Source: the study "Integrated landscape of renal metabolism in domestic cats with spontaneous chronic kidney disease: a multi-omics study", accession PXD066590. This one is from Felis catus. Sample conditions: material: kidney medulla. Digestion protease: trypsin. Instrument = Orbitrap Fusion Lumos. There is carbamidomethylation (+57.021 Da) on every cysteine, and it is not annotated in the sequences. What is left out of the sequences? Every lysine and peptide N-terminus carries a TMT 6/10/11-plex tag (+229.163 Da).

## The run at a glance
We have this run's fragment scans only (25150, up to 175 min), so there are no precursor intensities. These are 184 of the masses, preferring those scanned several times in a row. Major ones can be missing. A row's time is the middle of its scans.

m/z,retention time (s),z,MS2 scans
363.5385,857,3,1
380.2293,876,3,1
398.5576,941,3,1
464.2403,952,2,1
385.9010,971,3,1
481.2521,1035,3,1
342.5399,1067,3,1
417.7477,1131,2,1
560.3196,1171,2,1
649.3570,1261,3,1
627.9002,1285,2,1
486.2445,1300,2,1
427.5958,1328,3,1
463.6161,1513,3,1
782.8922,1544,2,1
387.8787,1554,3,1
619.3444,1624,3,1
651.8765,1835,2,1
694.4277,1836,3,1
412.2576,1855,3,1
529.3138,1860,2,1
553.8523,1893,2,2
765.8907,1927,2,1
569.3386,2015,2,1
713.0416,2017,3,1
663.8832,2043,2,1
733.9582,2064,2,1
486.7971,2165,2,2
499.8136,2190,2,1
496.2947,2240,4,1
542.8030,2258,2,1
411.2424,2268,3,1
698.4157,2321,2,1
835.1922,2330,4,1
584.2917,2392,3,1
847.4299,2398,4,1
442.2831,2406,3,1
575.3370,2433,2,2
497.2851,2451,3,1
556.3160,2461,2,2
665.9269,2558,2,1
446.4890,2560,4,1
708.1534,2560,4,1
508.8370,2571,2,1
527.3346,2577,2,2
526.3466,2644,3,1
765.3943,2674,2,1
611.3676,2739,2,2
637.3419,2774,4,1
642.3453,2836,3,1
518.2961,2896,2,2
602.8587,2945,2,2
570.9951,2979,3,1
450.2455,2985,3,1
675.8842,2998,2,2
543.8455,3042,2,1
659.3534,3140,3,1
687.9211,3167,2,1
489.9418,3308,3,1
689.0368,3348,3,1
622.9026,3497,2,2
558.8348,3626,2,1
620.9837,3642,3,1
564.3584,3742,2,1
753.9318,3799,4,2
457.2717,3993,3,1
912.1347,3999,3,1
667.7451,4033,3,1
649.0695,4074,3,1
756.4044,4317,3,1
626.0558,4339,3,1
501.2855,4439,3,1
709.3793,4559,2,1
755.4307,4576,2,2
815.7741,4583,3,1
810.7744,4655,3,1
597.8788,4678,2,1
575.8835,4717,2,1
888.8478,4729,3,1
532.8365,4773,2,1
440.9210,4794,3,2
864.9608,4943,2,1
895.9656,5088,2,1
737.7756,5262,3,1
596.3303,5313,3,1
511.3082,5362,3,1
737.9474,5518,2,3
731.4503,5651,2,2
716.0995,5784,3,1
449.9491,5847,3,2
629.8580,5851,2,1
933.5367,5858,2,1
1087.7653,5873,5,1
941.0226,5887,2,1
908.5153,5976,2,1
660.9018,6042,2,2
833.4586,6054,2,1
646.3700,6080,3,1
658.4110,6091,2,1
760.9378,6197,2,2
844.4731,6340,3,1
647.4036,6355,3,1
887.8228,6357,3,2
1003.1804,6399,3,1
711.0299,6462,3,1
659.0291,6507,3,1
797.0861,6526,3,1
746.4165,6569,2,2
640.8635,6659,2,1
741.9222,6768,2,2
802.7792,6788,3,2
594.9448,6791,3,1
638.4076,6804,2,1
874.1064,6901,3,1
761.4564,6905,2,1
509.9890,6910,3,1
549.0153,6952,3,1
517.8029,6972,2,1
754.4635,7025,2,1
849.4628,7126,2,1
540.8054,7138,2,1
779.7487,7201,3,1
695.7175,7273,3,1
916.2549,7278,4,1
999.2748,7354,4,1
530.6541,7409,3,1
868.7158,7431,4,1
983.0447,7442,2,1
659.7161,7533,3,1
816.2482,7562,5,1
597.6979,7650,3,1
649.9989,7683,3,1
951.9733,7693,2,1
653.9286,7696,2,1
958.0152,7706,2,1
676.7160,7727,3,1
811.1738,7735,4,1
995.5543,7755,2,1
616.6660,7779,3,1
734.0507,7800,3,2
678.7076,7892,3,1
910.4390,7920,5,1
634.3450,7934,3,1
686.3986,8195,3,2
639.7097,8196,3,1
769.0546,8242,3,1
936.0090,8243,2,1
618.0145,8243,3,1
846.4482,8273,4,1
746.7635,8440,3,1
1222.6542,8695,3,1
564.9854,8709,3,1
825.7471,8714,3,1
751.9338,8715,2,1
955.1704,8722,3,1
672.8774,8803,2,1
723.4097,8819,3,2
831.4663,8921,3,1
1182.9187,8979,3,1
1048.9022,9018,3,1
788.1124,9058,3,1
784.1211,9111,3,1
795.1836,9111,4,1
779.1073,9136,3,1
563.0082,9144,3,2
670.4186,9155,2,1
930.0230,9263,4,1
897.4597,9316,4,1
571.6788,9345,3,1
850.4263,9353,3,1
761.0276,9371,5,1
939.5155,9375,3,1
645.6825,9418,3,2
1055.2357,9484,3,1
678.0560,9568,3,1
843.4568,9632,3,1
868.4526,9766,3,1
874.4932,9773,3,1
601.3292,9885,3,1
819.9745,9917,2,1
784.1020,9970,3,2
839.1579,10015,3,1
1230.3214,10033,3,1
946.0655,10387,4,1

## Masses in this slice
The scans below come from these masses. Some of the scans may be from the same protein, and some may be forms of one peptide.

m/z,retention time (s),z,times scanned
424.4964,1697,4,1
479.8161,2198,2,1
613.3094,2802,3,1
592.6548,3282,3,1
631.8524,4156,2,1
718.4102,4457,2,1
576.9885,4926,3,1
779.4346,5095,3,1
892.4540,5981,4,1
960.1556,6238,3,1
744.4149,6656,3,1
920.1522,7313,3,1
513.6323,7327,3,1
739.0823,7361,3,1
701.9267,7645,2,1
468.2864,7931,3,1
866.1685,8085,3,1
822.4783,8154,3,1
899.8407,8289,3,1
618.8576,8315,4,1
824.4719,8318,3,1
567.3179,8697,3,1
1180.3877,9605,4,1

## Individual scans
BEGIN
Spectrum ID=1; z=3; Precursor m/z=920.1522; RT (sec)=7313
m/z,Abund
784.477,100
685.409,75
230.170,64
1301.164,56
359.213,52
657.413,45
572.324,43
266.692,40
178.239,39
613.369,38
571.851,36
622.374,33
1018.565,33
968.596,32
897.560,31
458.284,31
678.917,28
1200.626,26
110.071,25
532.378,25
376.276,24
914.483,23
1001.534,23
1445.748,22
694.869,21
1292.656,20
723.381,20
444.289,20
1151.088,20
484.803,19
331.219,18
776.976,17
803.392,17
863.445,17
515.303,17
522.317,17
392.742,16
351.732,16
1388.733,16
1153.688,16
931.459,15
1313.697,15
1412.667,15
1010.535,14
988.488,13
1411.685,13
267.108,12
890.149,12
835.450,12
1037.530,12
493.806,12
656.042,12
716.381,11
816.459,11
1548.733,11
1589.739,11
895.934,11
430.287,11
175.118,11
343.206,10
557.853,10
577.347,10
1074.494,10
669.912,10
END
Fragment annotation: 230.170 [whole tag]; 266.692 [y2^2+]; 331.219 [a1]; 359.213 [b1]; 376.276 [y1]; 430.287 [a2]; 458.284 [b2]; 515.303 [b3]; 532.378 [y2]; 572.324 [b4]; 657.413 [a5]; 685.409 [b5]; 694.869 [y9^2+]; 723.381 [y10^2+]; 784.477 [b6]; 803.392 [y11^2+]; 816.459 [y4-NH3]; 895.934 [y13^2+]; 897.560 [b7]; 914.483 [p-NH3^3+]; 931.459 [y14^2+]; 968.596 [b8]; 1001.534 [y6-NH3]; 1018.565 [y6]; 1037.530 [y16^2+]; 1151.088 [y19^2+]; 1153.688 [b10]; 1200.626 [y20^2+]; 1313.697 [b11]; 1388.733 [y9]; 1445.748 [y10]
Likeliest peptide: EVGGIVLANACGPCIGQWDRK
Match confidence: 99%

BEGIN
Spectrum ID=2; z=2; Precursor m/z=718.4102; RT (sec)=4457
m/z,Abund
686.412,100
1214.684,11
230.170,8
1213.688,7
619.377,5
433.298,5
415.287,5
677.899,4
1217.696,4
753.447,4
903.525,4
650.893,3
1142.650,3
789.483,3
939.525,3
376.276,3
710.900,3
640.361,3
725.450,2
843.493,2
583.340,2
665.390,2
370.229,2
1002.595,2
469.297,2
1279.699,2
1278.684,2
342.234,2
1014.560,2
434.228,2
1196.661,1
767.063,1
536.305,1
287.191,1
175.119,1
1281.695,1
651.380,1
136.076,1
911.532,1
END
Fragment annotation: 230.170 [whole tag]; 287.191 [b1]; 370.229 [b2-CH4SO]; 376.276 [y1]; 415.287 [y2-H2O]; 433.298 [y2]; 434.228 [b2]; 469.297 [b3-CH4SO]; 583.340 [b4-CH4SO]; 619.377 [y3]; 640.361 [b5-CH4SO]; 686.412 [p-CH4SO^2+]; 753.447 [b6-CH4SO]; 789.483 [y5]; 903.525 [y6]; 939.525 [b7-CH4SO]; 1002.595 [y7]
Likeliest peptide: GM[Oxidation]VNGLWGK
Match confidence: 90%

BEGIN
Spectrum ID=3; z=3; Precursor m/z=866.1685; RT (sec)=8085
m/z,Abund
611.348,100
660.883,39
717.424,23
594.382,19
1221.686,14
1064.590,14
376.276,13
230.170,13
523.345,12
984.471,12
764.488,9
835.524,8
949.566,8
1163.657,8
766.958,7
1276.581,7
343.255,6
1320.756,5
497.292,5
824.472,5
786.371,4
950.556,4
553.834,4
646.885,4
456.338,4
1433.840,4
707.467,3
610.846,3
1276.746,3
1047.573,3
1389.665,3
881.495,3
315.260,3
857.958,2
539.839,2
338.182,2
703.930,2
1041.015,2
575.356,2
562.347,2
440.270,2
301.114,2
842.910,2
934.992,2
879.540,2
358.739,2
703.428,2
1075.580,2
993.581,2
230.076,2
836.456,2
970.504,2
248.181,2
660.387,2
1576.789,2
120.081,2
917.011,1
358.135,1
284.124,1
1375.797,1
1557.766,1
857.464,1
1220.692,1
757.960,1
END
Fragment annotation: 120.081 [imm F]; 230.076 [int N[Deamidated]N]; 230.170 [whole tag]; 301.114 [int N[Deamidated]NA]; 358.135 [int N[Deamidated]NAG]; 358.739 [b2^2+]; 376.276 [y1]; 440.270 [b3^2+]; 497.292 [b5^2+]; 523.345 [y2]; 553.834 [b6^2+]; 594.382 [y3]; 611.348 [b7^2+]; 660.883 [b8^2+]; 707.467 [y4]; 717.424 [b9^2+]; 757.960 [b10-H2O^2+]; 764.488 [y5]; 766.958 [b10^2+]; 824.472 [b11^2+]; 835.524 [y6]; 879.540 [b3]; 881.495 [b12^2+]; 917.011 [b13^2+]; 949.566 [y7]; 993.581 [b5]; 1047.573 [y8-NH3]; 1064.590 [y8]; 1163.657 [y9]; 1221.686 [b7]; 1276.746 [y10]; 1320.756 [b8]; 1433.840 [b9]
Likeliest peptide: KEYGGLDVLVN[Deamidated]NAGIAFK
Match confidence: 95%

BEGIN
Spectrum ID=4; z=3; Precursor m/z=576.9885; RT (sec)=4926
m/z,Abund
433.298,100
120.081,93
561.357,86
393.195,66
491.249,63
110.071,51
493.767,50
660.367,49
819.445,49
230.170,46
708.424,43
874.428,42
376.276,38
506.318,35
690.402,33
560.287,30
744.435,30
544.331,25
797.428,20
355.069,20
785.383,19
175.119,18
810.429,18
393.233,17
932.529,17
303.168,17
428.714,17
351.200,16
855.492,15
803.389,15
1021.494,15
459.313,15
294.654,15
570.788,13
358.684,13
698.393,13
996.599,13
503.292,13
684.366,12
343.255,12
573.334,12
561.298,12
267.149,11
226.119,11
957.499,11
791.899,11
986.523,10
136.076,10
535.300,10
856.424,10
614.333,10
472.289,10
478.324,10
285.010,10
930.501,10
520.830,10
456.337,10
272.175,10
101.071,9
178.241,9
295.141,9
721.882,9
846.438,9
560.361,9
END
Fragment annotation: 110.071 [imm H]; 120.081 [imm F]; 175.119 [y1]; 230.170 [whole tag]; 472.289 [y4]; 535.300 [b7^2+]; 561.357 [b3]; 573.334 [y5]; 660.367 [y6]; 690.402 [b4]; 797.428 [y7]; 819.445 [b5]; 932.529 [b6]
Likeliest peptide: AFIEEIHSTPSLR
Match confidence: 99%
Looks chimeric with: RWEVADLQSQLR [z=3] - 503.292 [y4]; 744.435 [y6]; 930.501 [y8]; 986.523 [b6]

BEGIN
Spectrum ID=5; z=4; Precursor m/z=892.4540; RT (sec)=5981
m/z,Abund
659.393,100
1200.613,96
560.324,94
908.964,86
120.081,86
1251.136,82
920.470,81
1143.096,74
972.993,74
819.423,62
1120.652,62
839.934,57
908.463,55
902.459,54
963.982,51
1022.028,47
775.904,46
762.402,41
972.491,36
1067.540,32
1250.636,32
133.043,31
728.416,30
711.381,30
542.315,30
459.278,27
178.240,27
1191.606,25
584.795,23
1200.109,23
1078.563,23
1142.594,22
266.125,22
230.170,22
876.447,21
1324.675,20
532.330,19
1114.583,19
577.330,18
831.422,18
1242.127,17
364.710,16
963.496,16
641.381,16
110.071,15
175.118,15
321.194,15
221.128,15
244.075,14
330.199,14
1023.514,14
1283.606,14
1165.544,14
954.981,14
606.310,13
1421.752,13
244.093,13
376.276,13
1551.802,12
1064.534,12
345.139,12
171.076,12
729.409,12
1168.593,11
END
Fragment annotation: 110.071 [imm H]; 120.081 [imm F]; 133.043 [imm C(cam)]; 175.118 [y1]; 230.170 [whole tag]; 244.093 [int N[Deamidated]GA]; 266.125 [int QH]; 345.139 [int TN[Deamidated]GA]; 459.278 [b2]; 532.330 [a3]; 542.315 [b3-H2O]; 560.324 [b3]; 577.330 [y5]; 641.381 [b4-H2O]; 659.393 [b4]; 711.381 [y10^2+]; 775.904 [y11^2+]; 819.423 [b5]; 831.422 [y12-NH3^2+]; 839.934 [y12^2+]; 902.459 [b6-H2O]; 908.463 [y13^2+]; 908.964 [y13^2+ 13C]; 920.470 [b6]; 963.496 [y14-H2O^2+]; 963.982 [y14-NH3^2+]; 972.491 [y14^2+]; 972.993 [y14^2+ 13C]; 1022.028 [y15^2+]; 1067.540 [b7]; 1078.563 [y16^2+]; 1120.652 [y8]; 1142.594 [y18^2+]; 1168.593 [b8]; 1191.606 [y19-NH3^2+]; 1200.109 [y19^2+]; 1242.127 [y20-NH3^2+]; 1250.636 [y20^2+]; 1251.136 [y20^2+ 13C]; 1283.606 [b9]; 1421.752 [y10]
Likeliest peptide: TQTVCTFTN[Deamidated]GALVQHQEWDGKESTITR
Match confidence: 40%

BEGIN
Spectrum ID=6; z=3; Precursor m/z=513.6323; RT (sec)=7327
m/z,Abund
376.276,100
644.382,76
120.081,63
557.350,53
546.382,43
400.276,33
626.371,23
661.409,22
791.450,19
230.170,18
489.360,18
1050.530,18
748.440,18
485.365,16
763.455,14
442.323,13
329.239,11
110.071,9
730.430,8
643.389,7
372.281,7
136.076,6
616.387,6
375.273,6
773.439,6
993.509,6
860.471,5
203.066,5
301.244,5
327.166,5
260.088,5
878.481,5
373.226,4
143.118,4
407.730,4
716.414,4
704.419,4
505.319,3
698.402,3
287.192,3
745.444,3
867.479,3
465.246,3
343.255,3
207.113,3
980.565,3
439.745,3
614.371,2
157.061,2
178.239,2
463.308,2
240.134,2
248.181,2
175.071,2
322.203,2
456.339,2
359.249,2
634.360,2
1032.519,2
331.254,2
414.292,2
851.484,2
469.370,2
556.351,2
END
Fragment annotation: 120.081 [imm F]; 175.071 [int N[Deamidated]S-CO]; 203.066 [int N[Deamidated]S]; 230.170 [whole tag]; 260.088 [int SDG]; 301.244 [a1]; 322.203 [y4-H2O^2+]; 329.239 [b1]; 359.249 [y1-NH3]; 376.276 [y1]; 439.745 [y6-NH3^2+]; 442.323 [b2]; 489.360 [y2]; 546.382 [y3]; 557.350 [b3]; 616.387 [a4]; 626.371 [b4-H2O]; 644.382 [b4]; 661.409 [y4]; 730.430 [y5-H2O]; 748.440 [y5]; 763.455 [a5]; 773.439 [b5-H2O]; 791.450 [b5]; 860.471 [b6-H2O]; 878.481 [b6]; 993.509 [b7]; 1032.519 [b8-H2O]; 1050.530 [b8]
Likeliest peptide: VLN[Deamidated]SFSDGLK
Match confidence: 99%

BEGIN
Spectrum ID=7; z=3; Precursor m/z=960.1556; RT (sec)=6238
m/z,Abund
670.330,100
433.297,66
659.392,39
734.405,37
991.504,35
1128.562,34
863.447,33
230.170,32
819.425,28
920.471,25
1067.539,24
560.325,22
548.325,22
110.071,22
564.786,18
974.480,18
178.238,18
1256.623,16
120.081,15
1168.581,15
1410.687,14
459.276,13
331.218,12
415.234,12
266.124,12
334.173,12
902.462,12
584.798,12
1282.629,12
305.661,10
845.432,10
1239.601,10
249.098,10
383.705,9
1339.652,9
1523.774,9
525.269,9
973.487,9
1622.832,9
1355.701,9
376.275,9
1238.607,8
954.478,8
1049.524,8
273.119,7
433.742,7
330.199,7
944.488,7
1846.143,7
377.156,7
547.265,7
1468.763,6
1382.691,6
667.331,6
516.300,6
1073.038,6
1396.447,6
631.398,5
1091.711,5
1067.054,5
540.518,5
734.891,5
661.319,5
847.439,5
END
Fragment annotation: 110.071 [imm H]; 120.081 [imm F]; 230.170 [whole tag]; 266.124 [int QH]; 273.119 [int TNG]; 331.218 [b1]; 376.275 [y1]; 433.297 [y2]; 459.276 [b2]; 548.325 [y3]; 560.325 [b3]; 564.786 [y7^2+]; 631.398 [a4]; 659.392 [b4]; 734.405 [y4]; 734.891 [y10^2+]; 819.425 [b5]; 845.432 [y5-H2O]; 863.447 [y5]; 902.462 [b6-H2O]; 920.471 [b6]; 944.488 [b15^2+]; 954.478 [p-NH3^3+]; 973.487 [y6-H2O]; 974.480 [y6-NH3]; 991.504 [y6]; 1049.524 [b7-H2O]; 1067.539 [b7]; 1073.038 [b17^2+]; 1128.562 [y7]; 1168.581 [b8]; 1238.607 [y8-H2O]; 1239.601 [y8-NH3]; 1256.623 [y8]; 1282.629 [b9]; 1339.652 [b10]; 1355.701 [y9]; 1382.691 [a11]; 1410.687 [b11]; 1468.763 [y10]; 1523.774 [b12]; 1622.832 [b13]
Likeliest peptide: TQTVCTFTNGALVQHQEWDGK
Match confidence: 99%

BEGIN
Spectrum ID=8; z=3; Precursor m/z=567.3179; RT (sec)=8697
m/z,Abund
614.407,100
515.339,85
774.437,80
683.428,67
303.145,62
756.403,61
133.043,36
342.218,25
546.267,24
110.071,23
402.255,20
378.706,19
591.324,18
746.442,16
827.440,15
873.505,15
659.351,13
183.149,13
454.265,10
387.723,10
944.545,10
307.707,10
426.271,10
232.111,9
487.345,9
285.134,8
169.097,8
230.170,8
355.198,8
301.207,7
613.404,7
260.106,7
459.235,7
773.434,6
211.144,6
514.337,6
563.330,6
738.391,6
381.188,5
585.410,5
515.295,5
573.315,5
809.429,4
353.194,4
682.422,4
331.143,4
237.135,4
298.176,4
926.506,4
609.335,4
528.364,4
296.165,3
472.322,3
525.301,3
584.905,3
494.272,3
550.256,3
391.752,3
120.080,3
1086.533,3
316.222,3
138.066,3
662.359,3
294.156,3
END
Fragment annotation: 120.080 [imm F]; 133.043 [imm C(cam)]; 230.170 [whole tag]; 331.143 [int AVC]; 487.345 [a3]; 515.339 [b3]; 614.407 [b4]; 746.442 [a5]; 774.437 [b5]; 926.506 [y7]; 1086.533 [y8]
Likeliest peptide: ITAVCNFLTYIR
Match confidence: 75%

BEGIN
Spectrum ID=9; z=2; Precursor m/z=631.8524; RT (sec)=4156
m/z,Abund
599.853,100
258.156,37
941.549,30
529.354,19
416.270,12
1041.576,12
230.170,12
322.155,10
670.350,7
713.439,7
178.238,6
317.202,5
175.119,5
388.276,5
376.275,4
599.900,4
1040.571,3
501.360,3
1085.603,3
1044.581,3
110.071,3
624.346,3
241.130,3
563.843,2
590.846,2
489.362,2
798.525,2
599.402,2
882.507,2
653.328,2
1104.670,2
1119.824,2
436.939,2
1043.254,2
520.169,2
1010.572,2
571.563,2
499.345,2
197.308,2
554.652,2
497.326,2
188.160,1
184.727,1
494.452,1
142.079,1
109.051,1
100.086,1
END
Fragment annotation: 175.119 [y1]; 230.170 [whole tag]; 258.156 [y2-CH4SO]; 317.202 [b1]; 322.155 [y2]; 388.276 [a2]; 416.270 [b2]; 501.360 [a3]; 529.354 [b3]; 599.853 [p-CH4SO^2+]; 670.350 [y6-CH4SO]; 713.439 [b5]; 882.507 [y8-CH4SO]; 941.549 [b7]
Likeliest peptide: SVLPSLDM[Oxidation]R
Match confidence: 99%

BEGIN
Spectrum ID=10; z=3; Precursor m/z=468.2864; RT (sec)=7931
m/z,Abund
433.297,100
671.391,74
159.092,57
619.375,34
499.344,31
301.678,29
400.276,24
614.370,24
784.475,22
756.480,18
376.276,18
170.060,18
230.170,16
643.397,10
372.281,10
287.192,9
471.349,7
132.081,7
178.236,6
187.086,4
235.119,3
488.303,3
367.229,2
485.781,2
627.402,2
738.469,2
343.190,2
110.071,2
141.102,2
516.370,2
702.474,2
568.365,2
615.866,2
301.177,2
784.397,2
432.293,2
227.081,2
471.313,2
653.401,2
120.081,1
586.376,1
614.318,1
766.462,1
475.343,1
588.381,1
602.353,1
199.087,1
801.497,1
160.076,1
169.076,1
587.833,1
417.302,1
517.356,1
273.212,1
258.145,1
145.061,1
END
Fragment annotation: 159.092 [imm W]; 230.170 [whole tag]; 287.192 [b1]; 301.678 [y3-NH3^2+]; 372.281 [a2]; 376.276 [y1]; 400.276 [b2]; 433.297 [y2]; 471.349 [a3]; 499.344 [b3]; 586.376 [a4]; 602.353 [y3-NH3]; 614.370 [b4]; 619.375 [y3]; 643.397 [a5]; 671.391 [b5]; 756.480 [a6]; 766.462 [b6-H2O]; 784.475 [b6]
Likeliest peptide: GLVN[Deamidated]GLWGK
Match confidence: 99%

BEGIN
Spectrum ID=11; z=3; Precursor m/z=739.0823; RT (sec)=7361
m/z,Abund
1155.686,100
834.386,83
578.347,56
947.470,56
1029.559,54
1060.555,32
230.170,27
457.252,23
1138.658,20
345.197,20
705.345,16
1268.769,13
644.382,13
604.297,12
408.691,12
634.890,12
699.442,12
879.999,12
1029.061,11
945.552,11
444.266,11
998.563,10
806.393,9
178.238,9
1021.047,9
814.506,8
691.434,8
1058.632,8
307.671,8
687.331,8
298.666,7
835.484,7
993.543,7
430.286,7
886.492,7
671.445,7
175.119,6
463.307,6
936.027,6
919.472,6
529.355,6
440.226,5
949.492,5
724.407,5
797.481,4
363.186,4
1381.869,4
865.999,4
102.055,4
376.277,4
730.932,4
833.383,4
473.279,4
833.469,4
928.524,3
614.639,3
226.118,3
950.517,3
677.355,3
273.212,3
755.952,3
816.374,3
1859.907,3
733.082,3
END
Fragment annotation: 102.055 [imm E]; 175.119 [y1]; 226.118 [int PQ]; 230.170 [whole tag]; 345.197 [b1]; 440.226 [y4-NH3]; 444.266 [b2]; 457.252 [y4]; 473.279 [y6^2+]; 578.347 [y8^2+]; 604.297 [b3]; 634.890 [y9^2+]; 687.331 [b4-H2O]; 691.434 [y10^2+]; 699.442 [int PLMK]; 705.345 [b4]; 733.082 [p-H2O^3+]; 755.952 [y11^2+]; 797.481 [y5-NH3]; 806.393 [a5]; 814.506 [y5]; 816.374 [b5-H2O]; 834.386 [b5]; 879.999 [b11^2+]; 886.492 [y13^2+]; 919.472 [a6]; 928.524 [b12^2+]; 936.027 [y14^2+]; 945.552 [y6]; 947.470 [b6]; 1058.632 [y7]; 1060.555 [b7]; 1138.658 [y8-NH3]; 1155.686 [y8]; 1268.769 [y9]
Likeliest peptide: DVCTELLPLMKPQGR
Match confidence: 99%

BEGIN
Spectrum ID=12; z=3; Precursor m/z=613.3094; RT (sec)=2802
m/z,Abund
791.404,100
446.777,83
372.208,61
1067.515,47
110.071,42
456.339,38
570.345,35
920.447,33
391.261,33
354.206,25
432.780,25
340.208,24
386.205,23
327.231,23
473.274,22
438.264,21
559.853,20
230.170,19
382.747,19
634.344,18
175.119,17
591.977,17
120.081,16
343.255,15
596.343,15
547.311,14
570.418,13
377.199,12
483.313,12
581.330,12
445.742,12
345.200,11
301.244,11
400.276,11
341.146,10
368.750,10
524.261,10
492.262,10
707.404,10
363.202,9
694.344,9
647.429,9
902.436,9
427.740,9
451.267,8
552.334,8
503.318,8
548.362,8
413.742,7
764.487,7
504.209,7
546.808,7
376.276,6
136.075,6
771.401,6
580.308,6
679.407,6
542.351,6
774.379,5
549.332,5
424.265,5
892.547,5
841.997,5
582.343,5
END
Fragment annotation: 110.071 [imm H]; 120.081 [imm F]; 136.075 [imm Y]; 175.119 [y1]; 230.170 [whole tag]; 301.244 [a1]; 341.146 [int EPN]; 377.199 [b5-H2O^2+]; 386.205 [b5^2+]; 400.276 [b2]; 451.267 [y3]; 483.313 [b3-CH4SO]; 504.209 [int PNEY]; 524.261 [b7^2+]; 547.311 [b3]; 570.345 [b4-CH4SO]; 580.308 [y4]; 591.977 [p-CH4SO^3+]; 634.344 [b4]; 707.404 [b5-CH4SO]; 771.401 [b5]; 774.379 [y6-NH3]; 791.404 [y6]; 902.436 [y7-H2O]; 920.447 [y7]; 1067.515 [y8]
Likeliest peptide: VAM[Oxidation]SHFEPNEYIR
Match confidence: 99%

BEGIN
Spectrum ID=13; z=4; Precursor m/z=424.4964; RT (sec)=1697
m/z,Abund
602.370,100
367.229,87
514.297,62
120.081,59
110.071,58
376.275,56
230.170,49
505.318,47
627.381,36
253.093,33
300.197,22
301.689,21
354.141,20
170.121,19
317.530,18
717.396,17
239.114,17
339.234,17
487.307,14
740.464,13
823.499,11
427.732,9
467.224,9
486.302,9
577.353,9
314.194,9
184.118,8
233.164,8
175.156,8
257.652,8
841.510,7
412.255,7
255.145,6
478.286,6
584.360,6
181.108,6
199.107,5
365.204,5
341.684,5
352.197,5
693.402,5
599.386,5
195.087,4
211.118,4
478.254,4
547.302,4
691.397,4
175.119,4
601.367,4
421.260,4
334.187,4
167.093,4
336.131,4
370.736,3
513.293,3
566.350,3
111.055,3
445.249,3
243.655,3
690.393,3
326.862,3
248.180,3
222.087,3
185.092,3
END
Fragment annotation: 110.071 [imm H]; 120.081 [imm F]; 184.118 [b1^2+]; 211.118 [int TH-CO]; 230.170 [whole tag]; 239.114 [int TH]; 253.093 [int HD]; 257.652 [b2^2+]; 301.689 [y3^2+]; 314.194 [b3^2+]; 326.862 [b6^3+]; 334.187 [int ITH-H2O]; 336.131 [int THD-H2O]; 339.234 [a1]; 352.197 [int ITH]; 354.141 [int THD]; 365.204 [b7^3+]; 367.229 [b1]; 370.736 [b4^2+]; 376.275 [y1]; 412.255 [b5-H2O^2+]; 421.260 [b5^2+]; 427.732 [y5^2+]; 467.224 [int ITHD]; 478.254 [y6^2+]; 486.302 [a2]; 487.307 [y2-H2O]; 505.318 [y2]; 514.297 [b2]; 547.302 [b7^2+]; 584.360 [y3-H2O]; 599.386 [a3]; 602.370 [y3]; 627.381 [b3]; 717.396 [y4]; 740.464 [b4]; 823.499 [b5-H2O]; 841.510 [b5]
Likeliest peptide: HFIITHDPEK
Match confidence: 99%

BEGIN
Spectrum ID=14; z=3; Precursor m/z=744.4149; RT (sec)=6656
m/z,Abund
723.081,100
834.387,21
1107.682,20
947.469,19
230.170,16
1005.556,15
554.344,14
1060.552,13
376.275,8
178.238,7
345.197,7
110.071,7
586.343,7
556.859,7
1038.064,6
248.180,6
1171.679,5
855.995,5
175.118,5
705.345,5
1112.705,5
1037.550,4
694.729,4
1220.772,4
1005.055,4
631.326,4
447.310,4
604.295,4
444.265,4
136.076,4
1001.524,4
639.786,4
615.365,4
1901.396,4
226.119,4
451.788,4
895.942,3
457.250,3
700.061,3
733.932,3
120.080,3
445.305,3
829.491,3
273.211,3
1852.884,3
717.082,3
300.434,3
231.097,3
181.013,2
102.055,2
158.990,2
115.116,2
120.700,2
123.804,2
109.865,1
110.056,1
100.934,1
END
Against scan 11, this peptide measures about 16.00 Da heavier. Shared peaks include that scan's b2, b3, b4, b5, b6, b7, y1 and y4. Shifted by that mass, divided by the ion's charge: scan 11's y8 to 1171.679, y8^2+ to 586.343.
Fragment annotation: 102.055 [imm E]; 175.118 [y1]; 230.170 [whole tag]; 345.197 [b1]; 444.265 [b2]; 457.250 [y4]; 554.344 [y8-CH4SO^2+]; 586.343 [y8^2+]; 604.295 [b3]; 705.345 [b4]; 723.081 [p-CH4SO^3+]; 834.387 [b5]; 947.469 [b6]; 1060.552 [b7]; 1107.682 [y8-CH4SO]; 1171.679 [y8]; 1220.772 [y9-CH4SO]
Likeliest peptide: DVCTELLPLM[Oxidation]KPQGR
Match confidence: 99%

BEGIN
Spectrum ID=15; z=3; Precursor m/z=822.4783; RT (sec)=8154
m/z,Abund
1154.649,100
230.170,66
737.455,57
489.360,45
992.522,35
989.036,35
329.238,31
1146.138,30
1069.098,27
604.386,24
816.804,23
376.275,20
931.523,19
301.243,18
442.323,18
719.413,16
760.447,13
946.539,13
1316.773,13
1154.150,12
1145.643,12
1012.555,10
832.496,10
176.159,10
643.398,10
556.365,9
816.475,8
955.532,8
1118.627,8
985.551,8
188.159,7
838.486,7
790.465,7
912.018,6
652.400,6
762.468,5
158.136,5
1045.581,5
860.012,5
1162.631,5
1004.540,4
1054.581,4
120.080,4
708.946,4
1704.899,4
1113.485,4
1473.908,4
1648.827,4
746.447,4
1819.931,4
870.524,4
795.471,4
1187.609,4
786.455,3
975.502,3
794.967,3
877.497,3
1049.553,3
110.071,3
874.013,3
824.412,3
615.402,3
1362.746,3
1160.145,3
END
Compared with scan 6, the neutral mass is about 926.54 Da heavier. Recurring here: scan 6's b1, b2, y1 and y2.
Fragment annotation: 120.080 [imm F]; 230.170 [whole tag]; 301.243 [a1]; 329.238 [b1]; 376.275 [y1]; 442.323 [b2]; 489.360 [y2]; 556.365 [b3]; 604.386 [y3]; 615.402 [a4]; 643.398 [b4]; 652.400 [y7^2+]; 708.946 [y8^2+]; 719.413 [y4]; 737.455 [y9^2+]; 760.447 [b10^2+]; 762.468 [a5]; 786.455 [y10-NH3^2+]; 790.465 [b5]; 794.967 [y10^2+]; 795.471 [y10^2+ 13C]; 816.475 [p-H2O^3+]; 816.804 [p-NH3^3+]; 832.496 [y5]; 838.486 [y11^2+]; 874.013 [b12^2+]; 877.497 [b6]; 912.018 [y12^2+]; 931.523 [b13^2+]; 946.539 [y6]; 955.532 [y13^2+]; 975.502 [b7-NH3]; 989.036 [b14^2+]; 992.522 [b7]; 1012.555 [y14^2+]; 1045.581 [b15^2+]; 1049.553 [b8]; 1069.098 [y15^2+]; 1162.631 [b9]; 1473.908 [y9]
Likeliest peptide: VLNSFSDGLKNIDDLK
Match confidence: 99%

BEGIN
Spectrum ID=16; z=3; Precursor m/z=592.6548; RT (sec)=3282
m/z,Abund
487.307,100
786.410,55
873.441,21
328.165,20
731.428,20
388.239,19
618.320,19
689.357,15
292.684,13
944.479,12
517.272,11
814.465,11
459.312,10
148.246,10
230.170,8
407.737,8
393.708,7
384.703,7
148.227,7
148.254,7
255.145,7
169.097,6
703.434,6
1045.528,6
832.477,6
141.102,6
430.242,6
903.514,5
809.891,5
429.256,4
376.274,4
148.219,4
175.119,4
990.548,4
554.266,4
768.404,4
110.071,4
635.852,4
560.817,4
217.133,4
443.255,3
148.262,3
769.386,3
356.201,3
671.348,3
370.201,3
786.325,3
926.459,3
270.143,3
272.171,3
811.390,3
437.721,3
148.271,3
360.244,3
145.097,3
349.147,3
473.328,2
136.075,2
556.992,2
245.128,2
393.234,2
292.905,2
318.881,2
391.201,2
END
Fragment annotation: 141.102 [int PA-CO]; 169.097 [int PA]; 175.119 [y1]; 217.133 [int PF-CO]; 230.170 [whole tag]; 245.128 [int PF]; 255.145 [y2-NH3]; 270.143 [int PAT]; 272.171 [y2]; 360.244 [a2]; 384.703 [y8-H2O^2+]; 388.239 [b2]; 393.708 [y8^2+]; 430.242 [y4]; 459.312 [a3]; 487.307 [b3]; 517.272 [y5]; 618.320 [y6]; 671.348 [y7-H2O]; 689.357 [y7]; 703.434 [a5]; 731.428 [b5]; 768.404 [y8-H2O]; 769.386 [y8-NH3]; 786.410 [y8]; 814.465 [b6-H2O]; 832.477 [b6]; 873.441 [y9]; 903.514 [b7]; 926.459 [y10-H2O]; 944.479 [y10]; 990.548 [b8]; 1045.528 [y11]
Likeliest peptide: SAVPFTASPATSSAPR
Match confidence: 99%

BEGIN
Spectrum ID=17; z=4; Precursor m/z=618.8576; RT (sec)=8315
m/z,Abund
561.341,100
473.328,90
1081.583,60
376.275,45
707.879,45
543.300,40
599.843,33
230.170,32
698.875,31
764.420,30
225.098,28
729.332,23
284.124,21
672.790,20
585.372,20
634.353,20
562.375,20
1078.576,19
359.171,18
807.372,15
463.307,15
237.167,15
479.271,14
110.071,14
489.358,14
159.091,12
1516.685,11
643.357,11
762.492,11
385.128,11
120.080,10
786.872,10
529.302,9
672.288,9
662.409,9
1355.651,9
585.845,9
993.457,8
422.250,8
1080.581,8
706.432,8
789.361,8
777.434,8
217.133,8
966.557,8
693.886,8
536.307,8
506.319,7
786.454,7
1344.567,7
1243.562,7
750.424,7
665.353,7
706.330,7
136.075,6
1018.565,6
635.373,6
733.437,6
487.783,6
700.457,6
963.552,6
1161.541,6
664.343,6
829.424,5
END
Fragment annotation: 110.071 [imm H]; 120.080 [imm F]; 136.075 [imm Y]; 230.170 [whole tag]; 237.167 [y2^2+]; 359.171 [int PFN]; 376.275 [y1]; 422.250 [b5^2+]; 473.328 [y2]; 479.271 [b6^2+]; 506.319 [b2]; 543.300 [b7^2+]; 599.843 [b8^2+]; 634.353 [b9-H2O^2+]; 643.357 [b9^2+]; 698.875 [b10-H2O^2+]; 700.457 [y4]; 706.432 [b4]; 707.879 [b10^2+]; 764.420 [b11^2+]
Likeliest peptide: LYLSHNQLSEIPFNLPK isolated at M+1
Match confidence: 99%

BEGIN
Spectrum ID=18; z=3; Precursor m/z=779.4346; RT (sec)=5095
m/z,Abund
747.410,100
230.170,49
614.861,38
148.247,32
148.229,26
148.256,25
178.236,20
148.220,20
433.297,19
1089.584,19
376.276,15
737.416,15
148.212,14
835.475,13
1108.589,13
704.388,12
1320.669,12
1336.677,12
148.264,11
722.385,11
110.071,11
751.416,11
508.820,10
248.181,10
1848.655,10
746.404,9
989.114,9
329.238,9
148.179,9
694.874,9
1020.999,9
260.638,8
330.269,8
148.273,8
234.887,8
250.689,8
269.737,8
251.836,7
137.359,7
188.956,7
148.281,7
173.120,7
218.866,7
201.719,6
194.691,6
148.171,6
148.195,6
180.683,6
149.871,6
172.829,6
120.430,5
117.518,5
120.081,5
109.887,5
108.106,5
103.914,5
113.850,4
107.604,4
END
Fragment annotation: 230.170 [whole tag]; 329.238 [b1]; 376.276 [y1]; 433.297 [y2]; 508.820 [b6^2+]; 614.861 [b8^2+]; 694.874 [b9^2+]; 722.385 [y5]; 751.416 [b10^2+]; 835.475 [y6]; 1108.589 [y8]; 1320.669 [y10]
Likeliest peptide: VGAMAKPDCIISSDGK
Match confidence: 99%

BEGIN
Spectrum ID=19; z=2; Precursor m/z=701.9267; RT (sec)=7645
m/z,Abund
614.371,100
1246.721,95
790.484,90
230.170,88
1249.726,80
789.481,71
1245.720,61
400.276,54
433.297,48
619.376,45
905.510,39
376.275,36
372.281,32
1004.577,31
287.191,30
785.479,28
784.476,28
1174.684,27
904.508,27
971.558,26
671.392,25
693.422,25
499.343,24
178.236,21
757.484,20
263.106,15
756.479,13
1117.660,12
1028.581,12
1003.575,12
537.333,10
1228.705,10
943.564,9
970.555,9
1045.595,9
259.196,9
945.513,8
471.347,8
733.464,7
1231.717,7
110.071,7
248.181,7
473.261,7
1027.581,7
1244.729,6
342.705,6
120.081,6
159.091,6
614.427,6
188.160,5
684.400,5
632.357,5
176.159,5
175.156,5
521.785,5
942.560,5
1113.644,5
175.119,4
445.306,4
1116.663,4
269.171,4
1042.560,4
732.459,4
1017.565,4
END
Same neutral mass as scan 10, at another charge, but 5 min earlier. The peaks in common include that scan's b2, b3, b4, b5, b6, y1, y2 and y3.
Fragment annotation: 159.091 [imm W]; 230.170 [whole tag]; 259.196 [a1]; 287.191 [b1]; 372.281 [a2]; 376.275 [y1]; 400.276 [b2]; 433.297 [y2]; 471.347 [a3]; 499.343 [b3]; 614.371 [b4]; 619.376 [y3]; 671.392 [b5]; 732.459 [y4]; 756.479 [a6]; 784.476 [b6]; 789.481 [y5]; 904.508 [y6]; 942.560 [a7]; 970.555 [b7]; 1003.575 [y7]; 1027.581 [b8]; 1116.663 [y8]
Likeliest peptide: GLVN[Deamidated]GLWGK
Match confidence: 99%

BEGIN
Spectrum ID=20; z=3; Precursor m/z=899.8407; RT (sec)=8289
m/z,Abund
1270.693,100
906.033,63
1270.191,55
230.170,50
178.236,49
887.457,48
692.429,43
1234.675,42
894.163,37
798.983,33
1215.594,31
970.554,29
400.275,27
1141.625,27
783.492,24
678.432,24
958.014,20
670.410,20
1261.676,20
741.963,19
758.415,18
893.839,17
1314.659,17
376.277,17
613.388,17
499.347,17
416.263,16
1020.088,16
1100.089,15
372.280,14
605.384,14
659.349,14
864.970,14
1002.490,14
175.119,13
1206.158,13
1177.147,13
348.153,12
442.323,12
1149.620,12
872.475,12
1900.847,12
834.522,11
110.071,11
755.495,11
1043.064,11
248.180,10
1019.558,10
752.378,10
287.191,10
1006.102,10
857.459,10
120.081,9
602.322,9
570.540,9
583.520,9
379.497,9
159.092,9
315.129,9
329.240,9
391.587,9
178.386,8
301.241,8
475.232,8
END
Relative to scan 19, the neutral mass is about 1294.66 Da heavier. Recurring here: that scan's b1, b2 and b3.
Fragment annotation: 159.092 [imm W]; 175.119 [y1]; 230.170 [whole tag]; 287.191 [b1]; 315.129 [int GGEA]; 372.280 [a2]; 400.275 [b2]; 416.263 [y4]; 499.347 [b3]; 602.322 [y6]; 613.388 [b4]; 659.349 [y7]; 670.410 [b5]; 692.429 [b9^2+]; 741.963 [b10^2+]; 755.495 [a6]; 758.415 [y8]; 783.492 [b6]; 798.983 [b11^2+]; 864.970 [y15^2+]; 887.457 [y9]; 893.839 [p-H2O^3+]; 894.163 [p-NH3^3+]; 906.033 [b13^2+]; 958.014 [y16^2+]; 970.554 [b14^2+]; 1002.490 [y10]; 1020.088 [b15^2+]; 1043.064 [y18^2+]; 1100.089 [y19^2+]; 1141.625 [b18^2+]; 1149.620 [y20^2+]; 1177.147 [b19^2+]; 1206.158 [y21^2+]; 1215.594 [y12]; 1314.659 [y13]
Likeliest peptide: GLVNGLWGKVNVDEVGGEALGR
Match confidence: 99%

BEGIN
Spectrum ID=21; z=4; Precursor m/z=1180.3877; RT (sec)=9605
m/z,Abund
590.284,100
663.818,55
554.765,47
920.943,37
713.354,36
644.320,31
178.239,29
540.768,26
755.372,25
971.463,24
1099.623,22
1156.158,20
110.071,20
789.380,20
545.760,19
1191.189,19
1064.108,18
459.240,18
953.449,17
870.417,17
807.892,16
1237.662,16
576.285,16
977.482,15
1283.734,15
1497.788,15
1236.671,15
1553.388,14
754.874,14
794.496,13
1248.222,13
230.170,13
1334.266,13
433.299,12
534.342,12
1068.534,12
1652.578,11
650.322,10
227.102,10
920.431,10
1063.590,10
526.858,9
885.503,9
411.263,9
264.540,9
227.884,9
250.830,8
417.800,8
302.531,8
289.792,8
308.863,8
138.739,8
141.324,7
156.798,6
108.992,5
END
Fragment annotation: 110.071 [imm H]; 227.102 [int PE]; 230.170 [whole tag]; 433.299 [y2]; 459.240 [b2]; 534.342 [y3]; 545.760 [b8-H2O^2+]; 554.765 [b8^2+]; 590.284 [b9^2+]; 644.320 [b4]; 663.818 [b10^2+]; 713.354 [b11^2+]; 754.874 [b12-H2O^2+]; 755.372 [b12-NH3^2+]; 794.496 [y5]; 870.417 [b6]; 920.431 [b15^2+]; 953.449 [b7-H2O]; 971.463 [b7]; 1063.590 [y15^2+]; 1068.534 [b18-NH3^2+]; 1191.189 [y18^2+]; 1236.671 [y9]; 1497.788 [y11]
Likeliest peptide: NDANPETHAFVTSPEIVTALAIAGTLKFNPETDFLTGK isolated at M+1
Match confidence: 30%
Alternative assignments: NDANPETHAFVTSPEIVTALAIAGTLKFN[Deamidated]PETDFLTGK, probability 30%
A deamidated peptide is hard to tell from a heavier isotope of the unmodified one.

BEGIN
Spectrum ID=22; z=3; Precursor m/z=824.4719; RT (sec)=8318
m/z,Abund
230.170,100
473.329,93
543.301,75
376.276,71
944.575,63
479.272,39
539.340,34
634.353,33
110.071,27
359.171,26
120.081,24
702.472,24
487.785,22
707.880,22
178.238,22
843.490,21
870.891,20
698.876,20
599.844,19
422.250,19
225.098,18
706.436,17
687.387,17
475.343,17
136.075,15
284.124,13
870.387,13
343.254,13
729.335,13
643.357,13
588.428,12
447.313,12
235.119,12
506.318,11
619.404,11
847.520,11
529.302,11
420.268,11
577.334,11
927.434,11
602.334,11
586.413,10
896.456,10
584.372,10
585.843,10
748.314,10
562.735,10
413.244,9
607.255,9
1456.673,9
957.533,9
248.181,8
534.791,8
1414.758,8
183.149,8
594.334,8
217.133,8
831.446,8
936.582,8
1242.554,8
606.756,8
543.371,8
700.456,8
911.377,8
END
Fragment annotation: 110.071 [imm H]; 120.081 [imm F]; 136.075 [imm Y]; 225.098 [int SH]; 230.170 [whole tag]; 343.254 [b1]; 359.171 [int PFN]; 376.276 [y1]; 413.244 [b5-H2O^2+]; 422.250 [b5^2+]; 473.329 [y2]; 479.272 [b6^2+]; 506.318 [b2]; 534.791 [b7-NH3^2+]; 543.301 [b7^2+]; 586.413 [y3]; 599.844 [b8^2+]; 619.404 [b3]; 634.353 [b9-H2O^2+]; 643.357 [b9^2+]; 698.876 [b10-H2O^2+]; 700.456 [y4]; 706.436 [b4]; 707.880 [b10^2+]; 843.490 [b5]; 847.520 [y5]; 944.575 [y6]; 957.533 [b6]; 1414.758 [b10]
Likeliest peptide: LYLSHNQLSEIPFNLPK
Match confidence: 99%

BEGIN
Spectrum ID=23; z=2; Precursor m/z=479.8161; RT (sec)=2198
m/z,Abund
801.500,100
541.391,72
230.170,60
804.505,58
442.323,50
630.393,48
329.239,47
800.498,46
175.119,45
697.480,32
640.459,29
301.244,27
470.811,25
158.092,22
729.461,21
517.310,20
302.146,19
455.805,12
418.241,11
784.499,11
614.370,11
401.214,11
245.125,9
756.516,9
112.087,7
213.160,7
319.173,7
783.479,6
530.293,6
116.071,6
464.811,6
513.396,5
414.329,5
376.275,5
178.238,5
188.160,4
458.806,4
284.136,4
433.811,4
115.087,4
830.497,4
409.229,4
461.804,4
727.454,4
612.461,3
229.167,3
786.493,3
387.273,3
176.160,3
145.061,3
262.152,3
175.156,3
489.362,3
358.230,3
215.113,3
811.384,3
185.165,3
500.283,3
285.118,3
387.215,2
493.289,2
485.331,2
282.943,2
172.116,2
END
Fragment annotation: 112.087 [imm R-NH3]; 145.061 [int GS]; 158.092 [y1-NH3]; 175.119 [y1]; 185.165 [int IV-CO]; 213.160 [int IV]; 230.170 [whole tag]; 245.125 [y2-NH3]; 262.152 [y2]; 301.244 [a1]; 302.146 [y3-NH3]; 319.173 [y3]; 329.239 [b1]; 401.214 [y4-NH3]; 414.329 [a2]; 418.241 [y4]; 442.323 [b2]; 470.811 [p-H2O^2+]; 500.283 [y5-NH3]; 513.396 [a3]; 517.310 [y5]; 541.391 [b3]; 612.461 [a4]; 630.393 [y6]; 640.459 [b4]; 697.480 [b5]
Likeliest peptide: VIVVGSR
Match confidence: 99%

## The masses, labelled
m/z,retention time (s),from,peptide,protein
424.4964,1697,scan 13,HFIITHDPEK,DAO
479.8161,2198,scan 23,VIVVGSR,CRYZ
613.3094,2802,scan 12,VAM[Oxidation]SHFEPNEYIR,ACO2
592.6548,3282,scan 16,SAVPFTASPATSSAPR,PDLIM1
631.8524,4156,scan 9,SVLPSLDM[Oxidation]R,DAO
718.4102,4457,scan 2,GM[Oxidation]VNGLWGK,a variant or close relative of HBB
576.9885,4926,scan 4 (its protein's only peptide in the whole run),AFIEEIHSTPSLR,IDO2 (rests on one peptide)
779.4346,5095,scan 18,VGAMAKPDCIISSDGK,Fatty acid binding protein 5 (A0ABI7W789)
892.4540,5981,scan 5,TQTVCTFTN[Deamidated]GALVQHQEWDGKESTITR (only a guess),"Fatty acid binding protein 5 (A0ABI7W789), if the peptide is right"
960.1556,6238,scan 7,TQTVCTFTNGALVQHQEWDGK,Fatty acid binding protein 5 (A0ABI7W789)
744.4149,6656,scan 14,DVCTELLPLM[Oxidation]KPQGR,Carbonyl reductase 1 (A0ABI8AGE4)
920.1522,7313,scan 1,EVGGIVLANACGPCIGQWDRK,ACO2
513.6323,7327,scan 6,VLN[Deamidated]SFSDGLK,HBB (or a close relative)
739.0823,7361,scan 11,DVCTELLPLMKPQGR,Carbonyl reductase 1 (A0ABI8AGE4)
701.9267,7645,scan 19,GLVN[Deamidated]GLWGK,HBB (or a close relative)
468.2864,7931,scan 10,GLVN[Deamidated]GLWGK,HBB (or a close relative)
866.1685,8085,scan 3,KEYGGLDVLVN[Deamidated]NAGIAFK,Carbonyl reductase 1 (A0ABI8AGE4)
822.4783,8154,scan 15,VLNSFSDGLKNIDDLK,HBB (or a close relative)
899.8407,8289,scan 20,GLVNGLWGKVNVDEVGGEALGR,HBB (or a close relative)
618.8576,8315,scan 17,LYLSHNQLSEIPFNLPK isolated at M+1,ASPN
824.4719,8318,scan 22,LYLSHNQLSEIPFNLPK,ASPN
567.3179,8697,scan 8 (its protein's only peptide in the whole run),ITAVCNFLTYIR (uncertain),"RAB3IL1, if the peptide is right (rests on one peptide)"
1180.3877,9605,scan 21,NDANPETHAFVTSPEIVTALAIAGTLKFNPETDFLTGK isolated at M+1 (only a guess),"ACO2, if the peptide is right"

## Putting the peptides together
- Scans 1 and 12: 2 peptides of Aconitate hydratase, mitochondrial (ACO2, A0ABI8ADN6). These scans cover residues 39-51 and 445-465 of its 788 residues. Scan 21 may belong here too.
- Scans 2, 6, 10, 15, 19 and 20: 5 peptides of Hemoglobin subunit beta-A/B (HBB, P07412) or of its close relatives.
- Scans 3, 11 and 14: 2 peptides of Carbonyl reductase 1 (A0ABI8AGE4). These scans cover residues 79-96 and 120-134 of its 263 residues.
- Scans 7 and 18: 2 peptides of Fatty acid binding protein 5 (A0ABI7W789). These scans cover residues 230-245 and 278-298 of its 330 residues. Scan 5 may belong here too.
- Scans 9 and 13: 2 peptides of D-amino-acid oxidase (DAO, A0ABI8ACL7). These scans cover residues 25-33 and 312-321 of its 447 residues.